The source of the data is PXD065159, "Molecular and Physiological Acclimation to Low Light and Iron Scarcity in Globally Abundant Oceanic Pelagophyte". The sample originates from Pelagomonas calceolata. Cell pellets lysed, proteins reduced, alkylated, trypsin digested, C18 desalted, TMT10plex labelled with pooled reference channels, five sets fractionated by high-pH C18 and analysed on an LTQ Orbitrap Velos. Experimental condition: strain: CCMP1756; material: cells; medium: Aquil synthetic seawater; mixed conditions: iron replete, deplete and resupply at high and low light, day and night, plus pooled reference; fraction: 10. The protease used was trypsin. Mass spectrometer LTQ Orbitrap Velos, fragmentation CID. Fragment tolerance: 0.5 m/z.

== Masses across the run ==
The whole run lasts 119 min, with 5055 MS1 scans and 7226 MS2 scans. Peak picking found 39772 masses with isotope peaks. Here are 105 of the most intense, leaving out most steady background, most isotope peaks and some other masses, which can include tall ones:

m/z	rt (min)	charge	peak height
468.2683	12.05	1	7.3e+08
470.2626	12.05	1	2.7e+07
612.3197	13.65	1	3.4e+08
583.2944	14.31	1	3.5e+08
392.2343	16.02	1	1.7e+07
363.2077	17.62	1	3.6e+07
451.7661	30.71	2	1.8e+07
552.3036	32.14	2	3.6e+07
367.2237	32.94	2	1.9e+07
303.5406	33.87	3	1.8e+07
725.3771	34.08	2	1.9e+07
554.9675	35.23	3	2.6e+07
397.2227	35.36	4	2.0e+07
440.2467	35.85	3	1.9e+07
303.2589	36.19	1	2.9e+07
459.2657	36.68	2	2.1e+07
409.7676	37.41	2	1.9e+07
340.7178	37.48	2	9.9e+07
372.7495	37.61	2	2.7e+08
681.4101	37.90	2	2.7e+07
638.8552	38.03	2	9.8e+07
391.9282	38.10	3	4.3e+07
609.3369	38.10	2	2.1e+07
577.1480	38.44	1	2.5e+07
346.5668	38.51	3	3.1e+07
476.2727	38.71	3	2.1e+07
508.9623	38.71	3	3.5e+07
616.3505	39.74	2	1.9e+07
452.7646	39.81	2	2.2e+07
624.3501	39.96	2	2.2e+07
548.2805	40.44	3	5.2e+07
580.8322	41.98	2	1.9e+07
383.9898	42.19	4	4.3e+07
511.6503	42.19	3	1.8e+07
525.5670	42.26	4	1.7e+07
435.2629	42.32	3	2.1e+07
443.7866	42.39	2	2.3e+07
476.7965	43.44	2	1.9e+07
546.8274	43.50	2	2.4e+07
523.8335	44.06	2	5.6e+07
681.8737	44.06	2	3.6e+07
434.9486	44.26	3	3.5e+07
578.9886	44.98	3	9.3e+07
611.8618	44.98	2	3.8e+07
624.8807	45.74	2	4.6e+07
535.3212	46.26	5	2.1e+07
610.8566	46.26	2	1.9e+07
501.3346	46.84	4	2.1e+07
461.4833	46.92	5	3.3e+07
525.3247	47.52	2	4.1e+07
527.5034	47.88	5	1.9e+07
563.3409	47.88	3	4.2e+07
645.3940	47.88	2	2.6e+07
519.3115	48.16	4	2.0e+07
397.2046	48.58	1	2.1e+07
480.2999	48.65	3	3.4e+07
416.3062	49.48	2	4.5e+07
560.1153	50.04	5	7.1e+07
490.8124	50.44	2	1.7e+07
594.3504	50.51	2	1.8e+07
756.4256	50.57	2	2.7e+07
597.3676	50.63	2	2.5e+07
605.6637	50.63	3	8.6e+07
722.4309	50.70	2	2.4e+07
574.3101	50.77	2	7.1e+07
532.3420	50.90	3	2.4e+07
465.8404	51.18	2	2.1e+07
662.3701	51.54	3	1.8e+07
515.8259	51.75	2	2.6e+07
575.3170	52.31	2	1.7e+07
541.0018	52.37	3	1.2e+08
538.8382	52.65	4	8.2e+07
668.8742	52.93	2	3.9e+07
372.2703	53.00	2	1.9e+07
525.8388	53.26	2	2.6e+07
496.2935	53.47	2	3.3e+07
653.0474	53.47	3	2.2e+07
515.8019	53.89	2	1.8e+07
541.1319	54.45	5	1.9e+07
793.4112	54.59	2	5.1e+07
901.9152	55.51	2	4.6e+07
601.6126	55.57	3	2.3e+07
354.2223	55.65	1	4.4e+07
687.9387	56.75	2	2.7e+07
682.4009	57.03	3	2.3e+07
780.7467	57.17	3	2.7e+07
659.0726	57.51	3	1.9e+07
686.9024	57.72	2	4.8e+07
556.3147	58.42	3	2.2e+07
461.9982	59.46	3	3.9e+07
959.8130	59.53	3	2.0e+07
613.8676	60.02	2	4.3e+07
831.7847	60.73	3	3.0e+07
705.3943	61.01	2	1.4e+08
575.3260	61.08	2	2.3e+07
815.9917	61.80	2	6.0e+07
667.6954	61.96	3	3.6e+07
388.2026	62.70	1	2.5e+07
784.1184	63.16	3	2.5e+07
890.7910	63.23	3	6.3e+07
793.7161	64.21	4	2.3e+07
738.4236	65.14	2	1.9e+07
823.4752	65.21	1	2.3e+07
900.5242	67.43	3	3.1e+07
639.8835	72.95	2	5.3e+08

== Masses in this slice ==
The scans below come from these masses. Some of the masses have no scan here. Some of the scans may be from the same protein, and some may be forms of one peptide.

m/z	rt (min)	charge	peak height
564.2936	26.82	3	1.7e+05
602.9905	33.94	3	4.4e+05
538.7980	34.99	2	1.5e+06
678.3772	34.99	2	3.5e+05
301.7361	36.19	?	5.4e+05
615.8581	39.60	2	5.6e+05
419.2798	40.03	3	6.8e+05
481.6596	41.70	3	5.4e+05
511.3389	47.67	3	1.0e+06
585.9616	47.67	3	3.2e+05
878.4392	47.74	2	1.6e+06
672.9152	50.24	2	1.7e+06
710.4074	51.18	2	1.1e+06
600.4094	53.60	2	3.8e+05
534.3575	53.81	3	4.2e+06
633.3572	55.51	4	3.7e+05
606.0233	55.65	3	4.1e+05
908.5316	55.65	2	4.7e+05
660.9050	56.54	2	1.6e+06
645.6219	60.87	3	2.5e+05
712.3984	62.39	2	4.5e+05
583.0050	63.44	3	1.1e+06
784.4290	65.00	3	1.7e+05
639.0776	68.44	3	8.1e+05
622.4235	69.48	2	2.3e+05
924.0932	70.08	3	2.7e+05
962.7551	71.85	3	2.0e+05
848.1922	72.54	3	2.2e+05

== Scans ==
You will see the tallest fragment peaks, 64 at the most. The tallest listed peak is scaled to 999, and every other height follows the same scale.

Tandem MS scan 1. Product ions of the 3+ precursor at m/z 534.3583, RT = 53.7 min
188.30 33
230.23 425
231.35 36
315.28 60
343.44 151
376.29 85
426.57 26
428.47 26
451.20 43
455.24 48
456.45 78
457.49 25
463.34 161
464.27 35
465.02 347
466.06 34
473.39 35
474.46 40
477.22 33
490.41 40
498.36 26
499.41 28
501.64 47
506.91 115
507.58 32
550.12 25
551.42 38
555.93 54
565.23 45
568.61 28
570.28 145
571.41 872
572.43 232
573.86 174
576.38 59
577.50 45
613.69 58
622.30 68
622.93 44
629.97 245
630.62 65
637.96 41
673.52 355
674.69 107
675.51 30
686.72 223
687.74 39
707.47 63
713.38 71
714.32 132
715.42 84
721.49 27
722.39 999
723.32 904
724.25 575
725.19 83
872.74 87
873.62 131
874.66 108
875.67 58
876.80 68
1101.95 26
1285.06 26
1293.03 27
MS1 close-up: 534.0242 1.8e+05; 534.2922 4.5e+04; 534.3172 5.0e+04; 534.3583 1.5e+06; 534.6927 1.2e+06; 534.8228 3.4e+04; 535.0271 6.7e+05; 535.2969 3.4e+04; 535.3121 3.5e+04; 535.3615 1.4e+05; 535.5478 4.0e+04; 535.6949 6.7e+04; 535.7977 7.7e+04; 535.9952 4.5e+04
Ranking:
1) (+229.16)-LLDK(+229.16)PLSK(+229.16) (prob. 99%)
What each peak is: 571.41 -> b3+, 673.52 -> y4+, 465.02 -> b4++, 629.97 -> y7++, 572.43 -> b3+ M+1, 573.86 -> y6++, 463.34 -> y2+, 343.44 -> b1+, 570.28 -> b6++, 506.91 -> y5-H2O++, 674.69 -> y4+ M+1, 376.29 -> y1+, 456.45 -> b2+, 315.28 -> a1+, 576.38 -> y3+, 613.69 -> b7++, 464.27 -> y2+ M+1, 428.47 -> a2+, 457.49 -> b2+ M+1

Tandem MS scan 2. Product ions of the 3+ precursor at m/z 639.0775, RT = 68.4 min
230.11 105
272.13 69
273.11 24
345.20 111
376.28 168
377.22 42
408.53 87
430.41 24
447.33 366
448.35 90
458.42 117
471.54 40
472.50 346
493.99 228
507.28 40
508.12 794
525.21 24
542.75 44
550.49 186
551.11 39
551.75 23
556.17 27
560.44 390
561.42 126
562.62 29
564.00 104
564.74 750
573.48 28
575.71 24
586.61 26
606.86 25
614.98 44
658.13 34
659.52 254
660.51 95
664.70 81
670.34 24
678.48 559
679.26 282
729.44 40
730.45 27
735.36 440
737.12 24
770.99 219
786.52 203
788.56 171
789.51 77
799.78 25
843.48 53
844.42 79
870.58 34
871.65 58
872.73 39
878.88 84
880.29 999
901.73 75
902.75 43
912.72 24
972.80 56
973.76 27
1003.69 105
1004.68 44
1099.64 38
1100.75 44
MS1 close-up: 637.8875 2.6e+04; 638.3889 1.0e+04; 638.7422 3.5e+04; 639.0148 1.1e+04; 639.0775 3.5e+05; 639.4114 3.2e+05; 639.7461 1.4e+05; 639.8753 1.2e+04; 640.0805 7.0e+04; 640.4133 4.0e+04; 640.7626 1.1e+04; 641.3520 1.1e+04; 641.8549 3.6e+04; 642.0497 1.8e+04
Ranking:
1) (+229.16)-DLK(+229.16)QALEVLAK(+229.16) (prob. 99%)
What each peak is: 508.12 -> b5++, 564.74 -> b6++, 678.48 -> b8++, 735.36 -> b9++, 560.44 -> y3+, 447.33 -> y2+, 472.50 -> b4++, 659.52 -> y4+, 786.52 -> y10++, 788.56 -> y5+, 376.28 -> y1+, 561.42 -> y3+ M+1, 458.42 -> b2+, 345.20 -> b1+, 660.51 -> y4+ M+1, 448.35 -> y2+ M+1, 408.53 -> b3++, 789.51 -> y5+ M+1, 901.73 -> y6+, 972.80 -> y7+, 1100.75 -> y8+, 902.75 -> y6+ M+1, 377.22 -> y1+ M+1, 729.44 -> y9++, 551.11 -> y8++, 973.76 -> y7+ M+1

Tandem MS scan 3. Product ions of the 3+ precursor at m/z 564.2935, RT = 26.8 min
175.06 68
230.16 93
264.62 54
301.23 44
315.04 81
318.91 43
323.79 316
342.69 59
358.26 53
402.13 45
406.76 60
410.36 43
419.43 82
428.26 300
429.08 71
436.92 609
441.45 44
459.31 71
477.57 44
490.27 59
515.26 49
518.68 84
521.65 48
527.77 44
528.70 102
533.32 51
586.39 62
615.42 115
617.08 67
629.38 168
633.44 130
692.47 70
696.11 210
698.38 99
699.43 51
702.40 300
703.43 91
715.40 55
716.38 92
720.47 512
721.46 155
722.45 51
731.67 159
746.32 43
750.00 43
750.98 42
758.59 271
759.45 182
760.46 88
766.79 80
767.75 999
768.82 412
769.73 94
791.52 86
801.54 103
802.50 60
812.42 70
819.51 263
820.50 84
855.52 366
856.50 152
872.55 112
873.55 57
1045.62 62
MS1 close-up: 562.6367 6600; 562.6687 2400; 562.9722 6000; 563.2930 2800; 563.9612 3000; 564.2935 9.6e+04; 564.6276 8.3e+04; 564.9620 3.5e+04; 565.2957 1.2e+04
Ranking:
1) (+229.16)-AGTSSSVPENSNRR (prob. 99%)
What each peak is: 436.92 -> y7++, 720.47 -> b6+, 323.79 -> y5++, 702.40 -> b6-H2O+, 819.51 -> b7+, 696.11 -> y13++, 629.38 -> y5-NH3+, 721.46 -> b6+ M+1, 633.44 -> b5+, 872.55 -> y7+, 801.54 -> b7-H2O+, 703.43 -> b6-H2O+ M+1, 820.50 -> b7+ M+1, 459.31 -> b3+, 175.06 -> y1+, 617.08 -> y11++, 1045.62 -> b9+, 802.50 -> b7-H2O+ M+1, 873.55 -> y7+ M+1, 358.26 -> b2+, 301.23 -> b1+, 410.36 -> b7++

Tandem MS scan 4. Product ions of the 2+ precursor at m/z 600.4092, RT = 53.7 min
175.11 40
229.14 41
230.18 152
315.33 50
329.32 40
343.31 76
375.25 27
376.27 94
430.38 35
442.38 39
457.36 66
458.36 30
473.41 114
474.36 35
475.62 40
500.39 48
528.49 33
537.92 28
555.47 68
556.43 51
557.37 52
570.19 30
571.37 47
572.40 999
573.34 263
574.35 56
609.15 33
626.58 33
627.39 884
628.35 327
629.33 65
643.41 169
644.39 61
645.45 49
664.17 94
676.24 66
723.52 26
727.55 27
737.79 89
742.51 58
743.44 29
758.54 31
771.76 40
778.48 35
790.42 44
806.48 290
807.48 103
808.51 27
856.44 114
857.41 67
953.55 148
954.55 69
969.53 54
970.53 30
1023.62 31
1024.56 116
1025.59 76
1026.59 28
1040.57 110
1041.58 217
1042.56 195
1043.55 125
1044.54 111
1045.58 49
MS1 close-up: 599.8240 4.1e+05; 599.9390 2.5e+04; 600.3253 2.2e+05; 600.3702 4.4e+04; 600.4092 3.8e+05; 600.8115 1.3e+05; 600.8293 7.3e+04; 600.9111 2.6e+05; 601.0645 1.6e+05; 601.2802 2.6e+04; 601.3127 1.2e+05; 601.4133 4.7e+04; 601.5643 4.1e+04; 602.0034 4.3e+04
Ranking:
1) (+229.16)-VLIATPK(+229.16) (prob. 98%)
What each peak is: 806.48 -> b6-H2O+, 473.41 -> y2+, 807.48 -> b6-H2O+ M+1, 376.27 -> y1+, 555.47 -> b3+, 557.37 -> y3-NH3+, 329.32 -> b1+, 442.38 -> b2+, 474.36 -> y2+ M+1, 626.58 -> b4+, 758.54 -> y5+, 727.55 -> b5+

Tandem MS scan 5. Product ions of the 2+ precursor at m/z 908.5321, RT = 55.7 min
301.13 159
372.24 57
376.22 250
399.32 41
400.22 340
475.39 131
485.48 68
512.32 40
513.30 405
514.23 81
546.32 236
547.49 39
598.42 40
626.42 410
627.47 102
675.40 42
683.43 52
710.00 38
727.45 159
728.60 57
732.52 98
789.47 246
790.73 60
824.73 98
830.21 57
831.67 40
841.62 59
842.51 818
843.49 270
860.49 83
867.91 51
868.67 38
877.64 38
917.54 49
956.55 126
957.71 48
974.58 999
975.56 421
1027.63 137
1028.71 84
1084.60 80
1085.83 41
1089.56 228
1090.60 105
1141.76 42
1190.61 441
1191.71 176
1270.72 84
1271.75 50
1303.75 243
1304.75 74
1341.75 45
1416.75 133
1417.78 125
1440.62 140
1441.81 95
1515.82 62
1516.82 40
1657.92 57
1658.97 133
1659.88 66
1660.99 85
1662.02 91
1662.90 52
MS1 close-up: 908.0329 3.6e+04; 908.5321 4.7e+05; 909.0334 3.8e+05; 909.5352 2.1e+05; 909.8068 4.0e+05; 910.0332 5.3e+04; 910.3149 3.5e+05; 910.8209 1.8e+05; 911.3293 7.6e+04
Ranking:
1) (+229.16)-AVLLTDGGAGGEAVK(+229.16) (prob. 99%)
What each peak is: 974.58 -> y9+, 842.51 -> b6+, 1190.61 -> y11+, 975.56 -> y9+ M+1, 626.42 -> b4+, 513.30 -> b3+, 400.22 -> b2+, 376.22 -> y1+, 789.47 -> y6+, 1303.75 -> y12+, 546.32 -> y3+, 1089.56 -> y10+, 1191.71 -> y11+ M+1, 727.45 -> b5+, 301.13 -> b1+, 1440.62 -> b14+, 1027.63 -> b9+, 1416.75 -> y13+, 475.39 -> y2+, 956.55 -> b8+, 1417.78 -> y13+ M+1, 1090.60 -> y10+ M+1, 627.47 -> b4+ M+1, 732.52 -> y5+, 1441.81 -> b14+ M+1, 1028.71 -> b9+ M+1, 1270.72 -> b12+, 860.49 -> y7+, 514.23 -> b3+ M+1, 1084.60 -> b10+, 1304.75 -> y12+ M+1, 485.48 -> a3+, 1515.82 -> y14+, 728.60 -> b5+ M+1, 372.24 -> a2+, 1271.75 -> b12+ M+1, 917.54 -> y8+, 957.71 -> b8+ M+1, 1341.75 -> b13+, 675.40 -> y4+, 1141.76 -> b11+, 598.42 -> a4+, 1516.82 -> y14+ M+1, 547.49 -> y3+ M+1

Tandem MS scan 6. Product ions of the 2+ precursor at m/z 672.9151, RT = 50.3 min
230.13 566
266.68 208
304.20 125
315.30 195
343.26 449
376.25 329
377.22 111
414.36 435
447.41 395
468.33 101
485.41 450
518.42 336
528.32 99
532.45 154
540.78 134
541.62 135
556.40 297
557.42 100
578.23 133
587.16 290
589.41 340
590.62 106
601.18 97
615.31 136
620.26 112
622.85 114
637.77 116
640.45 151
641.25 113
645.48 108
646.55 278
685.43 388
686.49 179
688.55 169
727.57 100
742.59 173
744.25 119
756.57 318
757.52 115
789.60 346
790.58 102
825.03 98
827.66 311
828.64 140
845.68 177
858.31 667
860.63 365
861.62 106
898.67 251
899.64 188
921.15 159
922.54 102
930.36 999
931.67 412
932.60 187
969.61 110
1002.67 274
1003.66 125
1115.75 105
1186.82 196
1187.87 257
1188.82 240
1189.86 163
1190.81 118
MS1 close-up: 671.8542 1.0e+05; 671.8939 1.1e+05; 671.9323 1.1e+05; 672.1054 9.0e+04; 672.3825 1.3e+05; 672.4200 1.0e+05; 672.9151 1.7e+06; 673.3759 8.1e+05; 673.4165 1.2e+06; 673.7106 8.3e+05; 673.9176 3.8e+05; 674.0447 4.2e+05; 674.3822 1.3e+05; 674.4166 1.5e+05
Ranking:
1) (+229.16)-LAAAEAAAAK(+229.16) (prob. 99%)
What each peak is: 485.41 -> b3+, 343.26 -> b1+, 414.36 -> b2+, 931.67 -> y8+, 447.41 -> y2+, 685.43 -> b5+, 860.63 -> y7+, 789.60 -> y6+, 589.41 -> y4+, 518.42 -> y3+, 376.25 -> y1+, 756.57 -> b6+, 827.66 -> b7+, 556.40 -> b4+, 1002.67 -> y9+, 898.67 -> b8+, 315.30 -> a1+, 932.60 -> y8+ M+1, 686.49 -> b5+ M+1, 828.64 -> b7+ M+1, 1003.66 -> y9+ M+1, 757.52 -> b6+ M+1, 377.22 -> y1+ M+1, 969.61 -> b9+, 861.62 -> y7+ M+1, 790.58 -> y6+ M+1, 557.42 -> b4+ M+1

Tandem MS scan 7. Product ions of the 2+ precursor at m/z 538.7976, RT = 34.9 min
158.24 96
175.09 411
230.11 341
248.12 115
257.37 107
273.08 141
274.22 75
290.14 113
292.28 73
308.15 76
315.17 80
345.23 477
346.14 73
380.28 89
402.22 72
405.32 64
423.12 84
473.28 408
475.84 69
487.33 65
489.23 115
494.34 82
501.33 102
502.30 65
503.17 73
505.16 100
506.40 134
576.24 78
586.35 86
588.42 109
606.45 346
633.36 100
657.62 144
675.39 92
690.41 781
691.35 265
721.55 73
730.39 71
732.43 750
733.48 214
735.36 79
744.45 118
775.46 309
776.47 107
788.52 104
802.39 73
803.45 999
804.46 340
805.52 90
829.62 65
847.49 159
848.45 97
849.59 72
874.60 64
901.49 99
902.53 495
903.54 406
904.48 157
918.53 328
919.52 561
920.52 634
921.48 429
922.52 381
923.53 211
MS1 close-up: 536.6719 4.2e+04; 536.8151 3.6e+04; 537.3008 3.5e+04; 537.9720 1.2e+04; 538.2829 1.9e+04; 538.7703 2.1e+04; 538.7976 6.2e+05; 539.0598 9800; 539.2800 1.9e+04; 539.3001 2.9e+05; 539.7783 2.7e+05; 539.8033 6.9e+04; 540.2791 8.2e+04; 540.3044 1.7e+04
Ranking:
1) (+229.16)-DGSSGGIVR (prob. 99%)
What each peak is: 803.45 -> b7+, 690.41 -> b6+, 732.43 -> y8+, 902.53 -> b8+, 345.23 -> b1+, 175.09 -> y1+, 804.46 -> b7+ M+1, 691.35 -> b6+ M+1, 733.48 -> y8+ M+1, 489.23 -> b3+, 588.42 -> y6+, 501.33 -> y5+, 633.36 -> b5+, 675.39 -> y7+, 576.24 -> b4+, 274.22 -> y2+, 402.22 -> b2+, 874.60 -> a8+

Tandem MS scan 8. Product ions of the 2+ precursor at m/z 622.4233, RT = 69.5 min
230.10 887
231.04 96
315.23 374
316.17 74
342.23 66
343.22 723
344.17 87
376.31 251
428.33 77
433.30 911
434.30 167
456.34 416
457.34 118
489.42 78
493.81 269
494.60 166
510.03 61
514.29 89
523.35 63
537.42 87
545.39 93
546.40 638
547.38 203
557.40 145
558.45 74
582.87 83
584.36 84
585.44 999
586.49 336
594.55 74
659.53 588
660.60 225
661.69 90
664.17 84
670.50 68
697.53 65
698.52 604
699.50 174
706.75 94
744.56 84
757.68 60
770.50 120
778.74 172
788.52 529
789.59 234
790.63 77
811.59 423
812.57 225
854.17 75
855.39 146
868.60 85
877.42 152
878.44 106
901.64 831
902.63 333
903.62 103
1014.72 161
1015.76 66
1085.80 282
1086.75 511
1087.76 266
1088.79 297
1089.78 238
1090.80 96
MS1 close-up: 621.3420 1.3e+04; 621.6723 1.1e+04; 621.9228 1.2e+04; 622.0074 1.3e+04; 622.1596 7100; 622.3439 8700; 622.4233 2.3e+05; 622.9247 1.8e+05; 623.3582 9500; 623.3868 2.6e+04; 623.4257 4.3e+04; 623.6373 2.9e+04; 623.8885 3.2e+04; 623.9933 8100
Ranking:
1) (+229.16)-IIELLGK(+229.16) (prob. 50%)
2) (+229.16)-LLELLGK(+229.16) (prob. 50%)
What each peak is (best match): 585.44 -> b3+, 433.30 -> y2+, 901.64 -> y6+, 343.22 -> b1+, 546.40 -> y3+, 698.52 -> b4+, 659.53 -> y4+, 788.52 -> y5+, 811.59 -> b5+, 456.34 -> b2+, 315.23 -> a1+, 586.49 -> b3+ M+1, 902.63 -> y6+ M+1, 376.31 -> y1+, 789.59 -> y5+ M+1, 812.57 -> b5+ M+1, 660.60 -> y4+ M+1, 547.38 -> y3+ M+1, 699.50 -> b4+ M+1, 434.30 -> y2+ M+1, 557.40 -> a3+, 770.50 -> y5-H2O+, 457.34 -> b2+ M+1, 868.60 -> b6+, 428.33 -> a2+, 670.50 -> a4+

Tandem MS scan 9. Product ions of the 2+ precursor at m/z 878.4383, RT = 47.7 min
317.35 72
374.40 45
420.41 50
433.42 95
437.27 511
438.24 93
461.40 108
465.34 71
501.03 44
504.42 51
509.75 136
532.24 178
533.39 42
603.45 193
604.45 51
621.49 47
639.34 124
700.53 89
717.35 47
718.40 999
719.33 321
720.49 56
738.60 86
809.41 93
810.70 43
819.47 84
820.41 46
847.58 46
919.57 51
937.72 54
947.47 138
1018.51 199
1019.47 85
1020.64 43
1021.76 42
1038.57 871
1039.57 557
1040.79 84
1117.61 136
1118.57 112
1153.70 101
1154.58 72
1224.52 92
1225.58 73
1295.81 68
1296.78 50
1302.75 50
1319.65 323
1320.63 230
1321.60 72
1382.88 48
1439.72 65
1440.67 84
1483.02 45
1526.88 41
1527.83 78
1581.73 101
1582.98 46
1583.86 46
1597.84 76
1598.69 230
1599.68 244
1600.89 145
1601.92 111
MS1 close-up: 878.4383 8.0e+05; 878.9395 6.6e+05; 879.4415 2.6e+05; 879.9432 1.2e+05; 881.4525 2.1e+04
Ranking:
1) (+229.16)-SGSAADTQAVSDYVR (prob. 99%)
What each peak is: 718.40 -> b6+, 1038.57 -> y9+, 1039.57 -> y9+ M+1, 437.27 -> y3+, 1319.65 -> b12+, 719.33 -> b6+ M+1, 1320.63 -> b12+ M+1, 1018.51 -> b9+, 603.45 -> b5+, 532.24 -> b4+, 947.47 -> b8+, 1117.61 -> b10+, 639.34 -> y5+, 1118.57 -> b10+ M+1, 461.40 -> b3+, 1581.73 -> b14+, 1153.70 -> y10+, 433.42 -> a3+, 809.41 -> y7+, 438.24 -> y3+ M+1, 1224.52 -> y11+, 1019.47 -> b9+ M+1, 819.47 -> b7+, 1225.58 -> y11+ M+1, 317.35 -> b1+, 1154.58 -> y10+ M+1, 1439.72 -> y14+, 504.42 -> a4+, 604.45 -> b5+ M+1, 1302.75 -> b12-NH3+, 820.41 -> b7+ M+1, 374.40 -> b2+, 533.39 -> b4+ M+1

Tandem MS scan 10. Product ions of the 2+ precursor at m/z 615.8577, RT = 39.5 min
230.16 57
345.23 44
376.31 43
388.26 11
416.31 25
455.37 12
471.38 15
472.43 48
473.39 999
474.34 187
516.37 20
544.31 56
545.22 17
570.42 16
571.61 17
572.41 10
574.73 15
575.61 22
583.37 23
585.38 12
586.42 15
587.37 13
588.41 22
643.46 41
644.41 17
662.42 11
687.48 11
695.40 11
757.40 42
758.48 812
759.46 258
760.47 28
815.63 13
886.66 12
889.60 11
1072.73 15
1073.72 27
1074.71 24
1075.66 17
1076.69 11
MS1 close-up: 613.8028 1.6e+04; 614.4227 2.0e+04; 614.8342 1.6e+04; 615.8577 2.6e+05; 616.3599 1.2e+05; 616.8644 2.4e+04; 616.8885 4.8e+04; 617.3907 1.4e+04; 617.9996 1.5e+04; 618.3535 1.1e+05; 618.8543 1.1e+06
Ranking:
1) (+229.16)-DAGAVDPK(+229.16) (prob. 99%)
What each peak is: 473.39 -> y2+, 758.48 -> y5+, 759.46 -> y5+ M+1, 474.34 -> y2+ M+1, 544.31 -> b4+, 345.23 -> b1+, 376.31 -> y1+, 643.46 -> b5+, 416.31 -> b2+, 588.41 -> y3+, 516.37 -> a4+, 644.41 -> b5+ M+1, 545.22 -> b4+ M+1

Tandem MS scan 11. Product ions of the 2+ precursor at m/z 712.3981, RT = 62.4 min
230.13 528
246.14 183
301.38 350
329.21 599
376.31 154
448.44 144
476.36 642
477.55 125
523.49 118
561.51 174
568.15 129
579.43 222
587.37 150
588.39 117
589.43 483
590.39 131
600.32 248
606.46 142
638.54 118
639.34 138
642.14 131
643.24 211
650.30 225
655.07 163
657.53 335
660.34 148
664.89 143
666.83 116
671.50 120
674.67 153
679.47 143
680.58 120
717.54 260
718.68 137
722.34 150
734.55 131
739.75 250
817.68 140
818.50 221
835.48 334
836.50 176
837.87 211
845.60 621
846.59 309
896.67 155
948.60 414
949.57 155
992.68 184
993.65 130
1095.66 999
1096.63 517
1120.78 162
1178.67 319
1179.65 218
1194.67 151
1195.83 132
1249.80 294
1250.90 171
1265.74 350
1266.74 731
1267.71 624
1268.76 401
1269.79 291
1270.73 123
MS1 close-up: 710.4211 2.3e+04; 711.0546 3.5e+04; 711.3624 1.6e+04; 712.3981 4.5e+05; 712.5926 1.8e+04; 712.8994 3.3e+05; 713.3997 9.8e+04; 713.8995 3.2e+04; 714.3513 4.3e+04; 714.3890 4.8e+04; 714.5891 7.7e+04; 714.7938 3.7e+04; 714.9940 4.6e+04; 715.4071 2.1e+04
Ranking:
1) (+229.16)-VFLQQFQER (prob. 99%)
What each peak is: 1095.66 -> y8+, 476.36 -> b2+, 845.60 -> b5+, 329.21 -> b1+, 1096.63 -> y8+ M+1, 589.43 -> b3+, 948.60 -> y7+, 301.38 -> a1+, 835.48 -> y6+, 846.59 -> b5+ M+1, 1249.80 -> b8+, 717.54 -> b4+, 579.43 -> y4+, 818.50 -> y6-NH3+, 992.68 -> b6+, 836.50 -> y6+ M+1, 561.51 -> a3+, 1250.90 -> b8+ M+1, 1120.78 -> b7+, 949.57 -> y7+ M+1, 448.44 -> a2+, 718.68 -> b4+ M+1, 590.39 -> b3+ M+1, 993.65 -> b6+ M+1, 477.55 -> b2+ M+1

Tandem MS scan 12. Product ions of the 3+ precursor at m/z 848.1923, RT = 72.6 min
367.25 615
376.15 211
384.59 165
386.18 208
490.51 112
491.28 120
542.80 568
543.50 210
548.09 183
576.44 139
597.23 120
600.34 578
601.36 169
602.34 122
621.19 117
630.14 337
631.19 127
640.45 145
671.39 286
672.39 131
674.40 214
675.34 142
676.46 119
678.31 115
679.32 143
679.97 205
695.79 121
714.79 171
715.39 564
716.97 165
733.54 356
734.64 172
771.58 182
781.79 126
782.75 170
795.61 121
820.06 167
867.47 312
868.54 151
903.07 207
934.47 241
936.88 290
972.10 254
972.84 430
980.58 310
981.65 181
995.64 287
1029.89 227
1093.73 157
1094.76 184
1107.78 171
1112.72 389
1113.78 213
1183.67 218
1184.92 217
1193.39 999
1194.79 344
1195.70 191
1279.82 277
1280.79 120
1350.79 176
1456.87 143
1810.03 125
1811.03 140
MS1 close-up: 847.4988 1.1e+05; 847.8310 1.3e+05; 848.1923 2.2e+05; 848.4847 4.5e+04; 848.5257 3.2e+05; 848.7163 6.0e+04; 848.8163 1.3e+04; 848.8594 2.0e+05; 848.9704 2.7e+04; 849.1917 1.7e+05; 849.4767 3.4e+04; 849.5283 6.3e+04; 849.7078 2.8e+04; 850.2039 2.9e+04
Ranking:
1) (+229.16)-VGVDAPVLIVAGQVFDK(+229.16)K(+229.16) (prob. 99%)
What each peak is: 367.25 -> y2++, 600.34 -> b4+, 733.54 -> y2+, 867.47 -> b7+, 980.58 -> b8+, 936.88 -> y13++, 995.64 -> y4+, 671.39 -> b5+, 1279.82 -> y7+, 972.10 -> y14++, 1029.89 -> y15++, 376.15 -> y1+, 386.18 -> b2+, 1094.76 -> y5+, 548.09 -> y5++, 981.65 -> b8+ M+1, 1350.79 -> y8+, 734.64 -> y2+ M+1, 1107.78 -> y17++, 601.36 -> b4+ M+1, 1093.73 -> b9+, 868.54 -> b7+ M+1, 640.45 -> y7++, 1811.03 -> b16+ M+1, 672.39 -> b5+ M+1, 1810.03 -> b16+, 597.23 -> b10++, 1280.79 -> y7+ M+1

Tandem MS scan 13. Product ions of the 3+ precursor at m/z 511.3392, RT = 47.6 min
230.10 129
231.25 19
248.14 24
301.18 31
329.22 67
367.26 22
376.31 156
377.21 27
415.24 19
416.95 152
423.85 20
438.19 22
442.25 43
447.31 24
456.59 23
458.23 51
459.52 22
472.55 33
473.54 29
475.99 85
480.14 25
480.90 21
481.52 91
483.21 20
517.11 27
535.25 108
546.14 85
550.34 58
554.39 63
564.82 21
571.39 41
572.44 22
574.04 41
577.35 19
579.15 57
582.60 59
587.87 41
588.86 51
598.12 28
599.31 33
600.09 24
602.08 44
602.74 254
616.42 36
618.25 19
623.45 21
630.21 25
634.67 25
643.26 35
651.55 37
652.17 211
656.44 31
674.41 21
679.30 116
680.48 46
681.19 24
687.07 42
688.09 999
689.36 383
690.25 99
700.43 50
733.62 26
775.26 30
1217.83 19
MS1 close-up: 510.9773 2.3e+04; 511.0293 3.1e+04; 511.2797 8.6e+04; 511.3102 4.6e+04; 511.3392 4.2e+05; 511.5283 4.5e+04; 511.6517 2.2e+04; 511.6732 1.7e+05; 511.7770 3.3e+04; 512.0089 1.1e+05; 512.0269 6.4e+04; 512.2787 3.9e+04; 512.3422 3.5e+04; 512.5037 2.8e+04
Ranking:
1) (+229.16)-VIEEVK(+229.16)K(+229.16) (prob. 99%)
What each peak is: 602.74 -> y6++, 376.31 -> y1+, 416.95 -> y3++, 481.52 -> y4++, 546.14 -> y5++, 329.22 -> b1+, 700.43 -> b4+, 442.25 -> b2+, 571.39 -> b3+, 301.18 -> a1+, 377.21 -> y1+ M+1, 733.62 -> y2+

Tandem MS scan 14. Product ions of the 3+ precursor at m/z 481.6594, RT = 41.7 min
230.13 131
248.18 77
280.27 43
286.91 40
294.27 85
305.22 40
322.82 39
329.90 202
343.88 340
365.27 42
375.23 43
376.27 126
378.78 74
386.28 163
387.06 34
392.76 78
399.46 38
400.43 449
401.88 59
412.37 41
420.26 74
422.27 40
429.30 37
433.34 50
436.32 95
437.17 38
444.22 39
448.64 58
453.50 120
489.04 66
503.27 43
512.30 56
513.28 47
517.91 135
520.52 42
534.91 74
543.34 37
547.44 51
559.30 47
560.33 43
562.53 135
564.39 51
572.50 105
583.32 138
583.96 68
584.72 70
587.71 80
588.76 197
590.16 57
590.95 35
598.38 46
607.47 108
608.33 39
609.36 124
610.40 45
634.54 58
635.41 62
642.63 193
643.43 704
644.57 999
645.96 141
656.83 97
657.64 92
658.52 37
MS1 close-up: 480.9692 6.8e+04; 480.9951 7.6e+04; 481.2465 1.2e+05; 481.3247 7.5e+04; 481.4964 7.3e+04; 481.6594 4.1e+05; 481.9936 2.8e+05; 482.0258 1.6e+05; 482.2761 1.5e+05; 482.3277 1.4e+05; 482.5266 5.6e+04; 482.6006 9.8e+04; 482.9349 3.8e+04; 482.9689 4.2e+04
Ranking:
1) (+229.16)-K(+229.16)VLPNGK(+229.16) (prob. 75%)
What each peak is: 644.57 -> y4+, 400.43 -> b3++, 343.88 -> b2++, 376.27 -> y1+, 294.27 -> b1++, 587.71 -> b1+, 547.44 -> y3+, 433.34 -> y2+

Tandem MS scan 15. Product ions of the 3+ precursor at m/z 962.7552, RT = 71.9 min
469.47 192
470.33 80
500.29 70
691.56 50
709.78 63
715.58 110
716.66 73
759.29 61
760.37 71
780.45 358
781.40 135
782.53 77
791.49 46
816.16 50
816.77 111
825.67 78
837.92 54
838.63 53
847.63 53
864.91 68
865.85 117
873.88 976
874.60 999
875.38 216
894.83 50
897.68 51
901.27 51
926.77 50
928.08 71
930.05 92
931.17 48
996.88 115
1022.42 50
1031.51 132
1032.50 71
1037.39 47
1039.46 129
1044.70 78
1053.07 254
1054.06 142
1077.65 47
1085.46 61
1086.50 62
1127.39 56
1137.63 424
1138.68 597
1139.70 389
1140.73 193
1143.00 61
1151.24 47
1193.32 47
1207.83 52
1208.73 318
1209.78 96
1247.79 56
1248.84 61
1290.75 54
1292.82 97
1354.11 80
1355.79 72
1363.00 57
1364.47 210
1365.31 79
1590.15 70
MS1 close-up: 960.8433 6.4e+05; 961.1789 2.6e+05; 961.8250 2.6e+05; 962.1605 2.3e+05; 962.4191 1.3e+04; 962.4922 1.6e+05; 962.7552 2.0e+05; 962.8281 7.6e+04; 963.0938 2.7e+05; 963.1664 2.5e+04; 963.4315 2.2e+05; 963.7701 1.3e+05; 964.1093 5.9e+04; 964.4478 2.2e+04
Ranking: unidentified

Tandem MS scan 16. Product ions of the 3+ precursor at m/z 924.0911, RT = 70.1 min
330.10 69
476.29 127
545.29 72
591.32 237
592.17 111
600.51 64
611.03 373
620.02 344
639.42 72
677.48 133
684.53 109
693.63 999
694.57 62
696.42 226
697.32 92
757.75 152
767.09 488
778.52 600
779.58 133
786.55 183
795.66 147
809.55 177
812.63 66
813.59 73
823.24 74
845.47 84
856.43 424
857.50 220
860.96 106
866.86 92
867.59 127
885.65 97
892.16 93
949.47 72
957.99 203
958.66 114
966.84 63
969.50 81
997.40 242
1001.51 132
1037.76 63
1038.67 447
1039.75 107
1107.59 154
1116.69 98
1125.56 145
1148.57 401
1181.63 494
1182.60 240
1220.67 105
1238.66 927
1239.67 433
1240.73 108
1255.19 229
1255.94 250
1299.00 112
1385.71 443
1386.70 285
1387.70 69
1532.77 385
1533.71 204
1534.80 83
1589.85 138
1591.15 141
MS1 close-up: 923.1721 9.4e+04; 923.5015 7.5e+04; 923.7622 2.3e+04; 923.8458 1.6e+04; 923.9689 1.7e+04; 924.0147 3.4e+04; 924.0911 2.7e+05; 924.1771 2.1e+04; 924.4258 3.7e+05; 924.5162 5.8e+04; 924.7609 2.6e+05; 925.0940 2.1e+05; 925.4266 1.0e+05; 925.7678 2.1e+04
Ranking:
1) (+229.16)-AFGGDTPYSIM(+15.99)FGPDLC(+57.02)GYDVSR (prob. 99%)
What each peak is: 693.63 -> y12++ or b11++, 1238.66 -> y11+ or b10+, 778.52 -> b6+, 1181.63 -> y10+, 767.09 -> y13++ or b12++, 1385.71 -> y12+ or b11+, 856.43 -> y7+, 1532.77 -> y13+ or b12+, 620.02 -> y11++, 997.40 -> y17++, 1182.60 -> y10+ M+1, 591.32 -> y10++, 1255.19 -> b21++, 696.42 -> y6+, 957.99 -> b16++, 786.55 -> b13-H2O++, 1107.59 -> b9-H2O+, 795.66 -> b13++, 1125.56 -> b9+, 1589.85 -> b13+, 677.48 -> b5+, 779.58 -> b6+ M+1, 476.29 -> y4+, 1299.00 -> b22++, 684.53 -> b11-H2O++ or y12-H2O++, 1220.67 -> b10-H2O+, 866.86 -> y15++, 697.32 -> y6+ M+1, 969.50 -> y8+, 639.42 -> y5+

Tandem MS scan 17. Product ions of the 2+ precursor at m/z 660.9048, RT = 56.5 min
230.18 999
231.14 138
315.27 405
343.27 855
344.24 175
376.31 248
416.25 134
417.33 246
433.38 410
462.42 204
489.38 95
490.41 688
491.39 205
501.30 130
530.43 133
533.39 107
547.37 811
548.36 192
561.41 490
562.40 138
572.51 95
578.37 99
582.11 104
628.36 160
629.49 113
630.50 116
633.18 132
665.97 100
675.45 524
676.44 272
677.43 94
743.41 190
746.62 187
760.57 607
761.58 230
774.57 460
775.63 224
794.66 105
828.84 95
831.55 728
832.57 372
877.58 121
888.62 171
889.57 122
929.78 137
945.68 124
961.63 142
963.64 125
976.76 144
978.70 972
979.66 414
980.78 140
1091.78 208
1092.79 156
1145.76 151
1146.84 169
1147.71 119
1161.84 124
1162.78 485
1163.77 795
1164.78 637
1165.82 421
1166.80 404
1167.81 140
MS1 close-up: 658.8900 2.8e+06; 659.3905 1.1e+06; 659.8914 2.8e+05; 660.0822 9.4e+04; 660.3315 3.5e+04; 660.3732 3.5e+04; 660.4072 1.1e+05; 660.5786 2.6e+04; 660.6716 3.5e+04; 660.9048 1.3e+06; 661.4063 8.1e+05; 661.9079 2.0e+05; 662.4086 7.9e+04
Ranking:
1) (+229.16)-LFANVNGK(+229.16) (prob. 99%)
What each peak is: 978.70 -> y7+, 343.27 -> b1+, 547.37 -> y3+, 831.55 -> y6+, 490.41 -> b2+, 760.57 -> y5+, 675.45 -> b4+, 561.41 -> b3+, 774.57 -> b5+, 979.66 -> y7+ M+1, 433.38 -> y2+, 315.27 -> a1+, 832.57 -> y6+ M+1, 676.44 -> b4+ M+1, 376.31 -> y1+, 761.58 -> y5+ M+1, 775.63 -> b5+ M+1, 491.39 -> b2+ M+1, 462.42 -> a2+, 548.36 -> y3+ M+1, 888.62 -> b6+, 961.63 -> y7-NH3+, 562.40 -> b3+ M+1, 416.25 -> y6++ or y2-NH3+, 945.68 -> b7+, 889.57 -> b6+ M+1, 533.39 -> a3+

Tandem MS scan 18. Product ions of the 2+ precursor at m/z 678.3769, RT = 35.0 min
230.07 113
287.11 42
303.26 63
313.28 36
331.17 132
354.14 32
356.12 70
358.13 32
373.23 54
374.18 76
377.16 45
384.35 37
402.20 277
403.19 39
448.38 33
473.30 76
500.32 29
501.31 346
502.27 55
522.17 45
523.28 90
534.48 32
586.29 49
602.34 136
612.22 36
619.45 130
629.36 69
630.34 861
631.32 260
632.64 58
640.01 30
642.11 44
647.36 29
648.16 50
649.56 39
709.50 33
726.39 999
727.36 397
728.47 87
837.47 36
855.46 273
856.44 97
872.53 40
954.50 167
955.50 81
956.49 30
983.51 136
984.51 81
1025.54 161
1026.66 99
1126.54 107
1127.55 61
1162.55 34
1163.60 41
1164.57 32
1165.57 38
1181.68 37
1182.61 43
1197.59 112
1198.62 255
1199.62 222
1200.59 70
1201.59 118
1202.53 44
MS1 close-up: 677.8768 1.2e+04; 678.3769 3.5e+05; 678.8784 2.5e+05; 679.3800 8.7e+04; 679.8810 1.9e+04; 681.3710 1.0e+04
Ranking:
1) (+229.16)-TAVEPQQPTR (prob. 99%)
What each peak is: 726.39 -> y6+, 630.34 -> b4+, 501.31 -> y4+ or b3+, 402.20 -> b2+, 855.46 -> y7+ or b6+, 631.32 -> b4+ M+1, 954.50 -> y8+, 1025.54 -> y9+, 983.51 -> b7+, 602.34 -> a4+, 331.17 -> b1+, 1026.66 -> y9+ M+1, 984.51 -> b7+ M+1, 955.50 -> y8+ M+1, 374.18 -> a2+, 473.30 -> a3+, 356.12 -> y3-NH3+, 629.36 -> y5+, 303.26 -> a1+, 373.23 -> y3+, 1163.60 -> b9-H2O+, 403.19 -> b2+ M+1, 384.35 -> b2-H2O+, 1181.68 -> b9+

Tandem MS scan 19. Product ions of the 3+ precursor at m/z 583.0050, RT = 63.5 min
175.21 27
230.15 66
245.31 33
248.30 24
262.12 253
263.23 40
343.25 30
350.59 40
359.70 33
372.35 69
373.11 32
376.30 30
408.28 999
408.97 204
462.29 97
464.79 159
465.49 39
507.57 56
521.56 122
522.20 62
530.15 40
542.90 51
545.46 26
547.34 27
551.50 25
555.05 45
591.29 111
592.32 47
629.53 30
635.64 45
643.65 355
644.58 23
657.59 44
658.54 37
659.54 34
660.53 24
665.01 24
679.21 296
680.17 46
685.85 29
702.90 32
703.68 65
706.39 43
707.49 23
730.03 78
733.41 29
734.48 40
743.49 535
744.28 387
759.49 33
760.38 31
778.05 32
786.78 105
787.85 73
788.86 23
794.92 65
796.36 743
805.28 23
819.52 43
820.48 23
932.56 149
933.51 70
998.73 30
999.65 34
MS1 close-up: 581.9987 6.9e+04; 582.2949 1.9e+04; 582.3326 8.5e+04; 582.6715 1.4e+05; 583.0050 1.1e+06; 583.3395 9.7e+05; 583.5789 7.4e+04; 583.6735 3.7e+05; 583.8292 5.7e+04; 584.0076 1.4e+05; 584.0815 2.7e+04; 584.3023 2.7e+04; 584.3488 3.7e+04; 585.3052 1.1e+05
Ranking:
1) (+229.16)-LK(+229.16)DLLDEAESR (prob. 99%)
What each peak is: 408.28 -> b3++, 743.49 -> b9++, 643.65 -> b7++, 679.21 -> b8++, 262.12 -> y2+, 464.79 -> b4++, 932.56 -> y8+, 521.56 -> b5++, 591.29 -> y5+, 786.78 -> b10++, 462.29 -> y4+, 933.51 -> y8+ M+1, 592.32 -> y5+ M+1, 819.52 -> y7+, 706.39 -> y6+, 702.90 -> y10++, 343.25 -> b1+, 175.21 -> y1+, 707.49 -> y6+ M+1, 820.48 -> y7+ M+1

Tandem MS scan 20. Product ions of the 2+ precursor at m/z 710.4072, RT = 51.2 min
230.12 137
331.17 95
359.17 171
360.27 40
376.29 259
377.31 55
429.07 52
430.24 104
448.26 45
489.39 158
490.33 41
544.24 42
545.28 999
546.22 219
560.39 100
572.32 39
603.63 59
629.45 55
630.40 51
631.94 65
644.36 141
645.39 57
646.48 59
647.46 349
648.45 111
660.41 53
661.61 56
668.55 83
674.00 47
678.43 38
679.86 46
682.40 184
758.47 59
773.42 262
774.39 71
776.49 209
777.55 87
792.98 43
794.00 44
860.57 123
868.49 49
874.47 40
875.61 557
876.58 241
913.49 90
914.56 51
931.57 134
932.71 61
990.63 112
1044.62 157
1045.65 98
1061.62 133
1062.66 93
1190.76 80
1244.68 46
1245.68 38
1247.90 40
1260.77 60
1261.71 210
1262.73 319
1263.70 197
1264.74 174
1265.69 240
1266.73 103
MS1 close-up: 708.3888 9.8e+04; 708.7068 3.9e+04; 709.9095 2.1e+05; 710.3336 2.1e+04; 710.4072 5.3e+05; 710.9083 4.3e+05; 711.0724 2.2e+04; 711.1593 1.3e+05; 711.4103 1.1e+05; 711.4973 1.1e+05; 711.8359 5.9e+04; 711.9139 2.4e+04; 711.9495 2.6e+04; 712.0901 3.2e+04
Ranking:
1) (+229.16)-EADVESALK(+229.16) (prob. 99%)
What each peak is: 545.28 -> b3+, 875.61 -> y6+, 647.46 -> y4+, 773.42 -> b5+, 376.29 -> y1+, 876.58 -> y6+ M+1, 546.22 -> b3+ M+1, 776.49 -> y5+, 359.17 -> b1+, 489.39 -> y2+, 1044.62 -> b8+ or y8-NH3+, 644.36 -> b4+, 931.57 -> b7+, 1061.62 -> y8+, 860.57 -> b6+, 990.63 -> y7+, 648.45 -> y4+ M+1, 430.24 -> b2+, 560.39 -> y3+, 331.17 -> a1+, 1062.66 -> y8+ M+1, 913.49 -> b7-H2O+, 777.55 -> y5+ M+1, 774.39 -> b5+ M+1, 932.71 -> b7+ M+1, 758.47 -> y5-H2O+, 645.39 -> b4+ M+1, 629.45 -> y4-H2O+, 377.31 -> y1+ M+1, 914.56 -> b7-H2O+ M+1, 490.33 -> y2+ M+1, 360.27 -> b1+ M+1

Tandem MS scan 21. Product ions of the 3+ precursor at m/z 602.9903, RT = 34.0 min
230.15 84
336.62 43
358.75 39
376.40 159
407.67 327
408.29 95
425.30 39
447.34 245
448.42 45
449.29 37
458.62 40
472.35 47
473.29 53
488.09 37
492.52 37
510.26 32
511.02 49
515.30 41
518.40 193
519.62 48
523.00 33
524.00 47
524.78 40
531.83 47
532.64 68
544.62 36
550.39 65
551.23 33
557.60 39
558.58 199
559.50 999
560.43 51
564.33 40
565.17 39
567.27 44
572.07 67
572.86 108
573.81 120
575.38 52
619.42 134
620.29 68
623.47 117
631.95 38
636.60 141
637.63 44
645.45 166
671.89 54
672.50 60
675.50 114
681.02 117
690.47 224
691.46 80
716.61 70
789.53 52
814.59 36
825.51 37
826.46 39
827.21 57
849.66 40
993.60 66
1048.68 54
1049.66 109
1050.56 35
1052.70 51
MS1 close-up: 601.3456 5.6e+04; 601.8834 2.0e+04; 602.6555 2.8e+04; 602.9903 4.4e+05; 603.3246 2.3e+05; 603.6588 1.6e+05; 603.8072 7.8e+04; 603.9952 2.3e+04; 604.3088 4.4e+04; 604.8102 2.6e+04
Ranking:
1) (+229.16)-RPSEDTSDATAAK(+229.16) (prob. 99%)
What each peak is: 559.50 -> b8++, 407.67 -> b5++, 447.34 -> y2+, 690.47 -> y5+, 518.40 -> y3+, 645.45 -> b10++, 376.40 -> y1+, 636.60 -> b10-H2O++, 619.42 -> y4+, 681.02 -> b11++, 691.46 -> y5+ M+1, 620.29 -> y4+ M+1, 993.60 -> y8+, 448.42 -> y2+ M+1, 814.59 -> b5+

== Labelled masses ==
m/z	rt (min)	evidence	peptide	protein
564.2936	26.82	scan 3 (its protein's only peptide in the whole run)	(+229.16)-AGTSSSVPENSNRR	Uncharacterized protein (A0A8J2WS36) (rests on one peptide)
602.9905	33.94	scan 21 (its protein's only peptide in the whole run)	(+229.16)-RPSEDTSDATAAK(+229.16)	DNA ligase 1 (A0A8J2SV64) (rests on one peptide)
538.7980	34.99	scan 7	(+229.16)-DGSSGGIVR	Proteasome subunit beta (A0A6S8YMN1)
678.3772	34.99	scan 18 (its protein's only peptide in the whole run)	(+229.16)-TAVEPQQPTR	WHIM1 domain-containing protein (A0A8J2T3G7) (rests on one peptide)
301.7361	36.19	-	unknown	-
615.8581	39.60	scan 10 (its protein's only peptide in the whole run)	(+229.16)-DAGAVDPK(+229.16)	Uncharacterized protein (A0A8J2SFN1) (rests on one peptide)
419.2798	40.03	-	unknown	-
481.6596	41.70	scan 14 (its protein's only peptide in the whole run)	(+229.16)-K(+229.16)VLPNGK(+229.16) (uncertain)	Membrane transporter protein (A0A7S4EBQ0), if the peptide is right (rests on one peptide)
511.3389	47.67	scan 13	(+229.16)-VIEEVK(+229.16)K(+229.16)	Eukaryotic translation initiation factor 3 subunit C (A0A7S4E4E4)
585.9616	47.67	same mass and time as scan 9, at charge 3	(+229.16)-SGSAADTQAVSDYVR	Proteasome subunit beta (A0A6S8YMN1)
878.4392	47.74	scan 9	(+229.16)-SGSAADTQAVSDYVR	Proteasome subunit beta (A0A6S8YMN1)
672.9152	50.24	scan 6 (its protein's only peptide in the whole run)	(+229.16)-LAAAEAAAAK(+229.16)	Uncharacterized protein (A0A8J2SAV0) (rests on one peptide)
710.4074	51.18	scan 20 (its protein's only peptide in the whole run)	(+229.16)-EADVESALK(+229.16)	H(+)-exporting diphosphatase (A0A6S8U5E6) (rests on one peptide)
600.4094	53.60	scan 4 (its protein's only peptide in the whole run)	(+229.16)-VLIATPK(+229.16)	ATP-dependent RNA helicase (A0A8J2X184) (rests on one peptide)
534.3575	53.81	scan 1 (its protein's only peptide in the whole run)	(+229.16)-LLDK(+229.16)PLSK(+229.16)	Small multi-drug export protein (A0A7S4E3G6) (rests on one peptide)
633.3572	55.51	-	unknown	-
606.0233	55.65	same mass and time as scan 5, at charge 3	(+229.16)-AVLLTDGGAGGEAVK(+229.16)	Uncharacterized protein (A0A8J2WJK8)
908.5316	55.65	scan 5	(+229.16)-AVLLTDGGAGGEAVK(+229.16)	Uncharacterized protein (A0A8J2WJK8)
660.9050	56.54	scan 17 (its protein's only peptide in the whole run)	(+229.16)-LFANVNGK(+229.16)	Glutathione reductase (A0A8J2WQ90) (rests on one peptide)
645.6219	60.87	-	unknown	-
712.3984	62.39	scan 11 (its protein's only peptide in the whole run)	(+229.16)-VFLQQFQER	Arp2/3 complex 34 kDa subunit (A0A8J2S8U6) (rests on one peptide)
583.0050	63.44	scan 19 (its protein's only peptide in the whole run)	(+229.16)-LK(+229.16)DLLDEAESR	arginine--tRNA ligase (A0A7S4E8Q8) (rests on one peptide)
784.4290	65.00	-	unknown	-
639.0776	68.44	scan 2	(+229.16)-DLK(+229.16)QALEVLAK(+229.16)	Eukaryotic translation initiation factor 3 subunit C (A0A7S4E4E4)
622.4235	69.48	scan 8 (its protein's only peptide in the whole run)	(+229.16)-IIELLGK(+229.16) (I or L uncertain)	Uncharacterized protein (A0A7S4EDZ1) (rests on one peptide)
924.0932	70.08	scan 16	(+229.16)-AFGGDTPYSIM(+15.99)FGPDLC(+57.02)GYDVSR	Calreticulin (A0A7S4E3Y0)
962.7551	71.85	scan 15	unknown	-
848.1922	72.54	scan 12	(+229.16)-VGVDAPVLIVAGQVFDK(+229.16)K(+229.16)	Uncharacterized protein (A0A8J2WJK8)

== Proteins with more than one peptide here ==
- Scans 2 and 13: 2 peptides of Eukaryotic translation initiation factor 3 subunit C (PCAL00307_LOCUS4347, A0A7S4E4E4). These scans cover residues 267-273 and 313-323 of its 989 residues.
- Scans 5 and 12: 2 peptides of Uncharacterized protein (PECAL_3P11510, A0A8J2WJK8). These scans cover residues 53-67 and 100-117 of its 157 residues.
- Scans 7 and 9: 2 peptides of Proteasome subunit beta (PCAL00307_LOCUS22057, A0A6S8YMN1). These scans cover residues 68-82 and 189-197 of its 213 residues.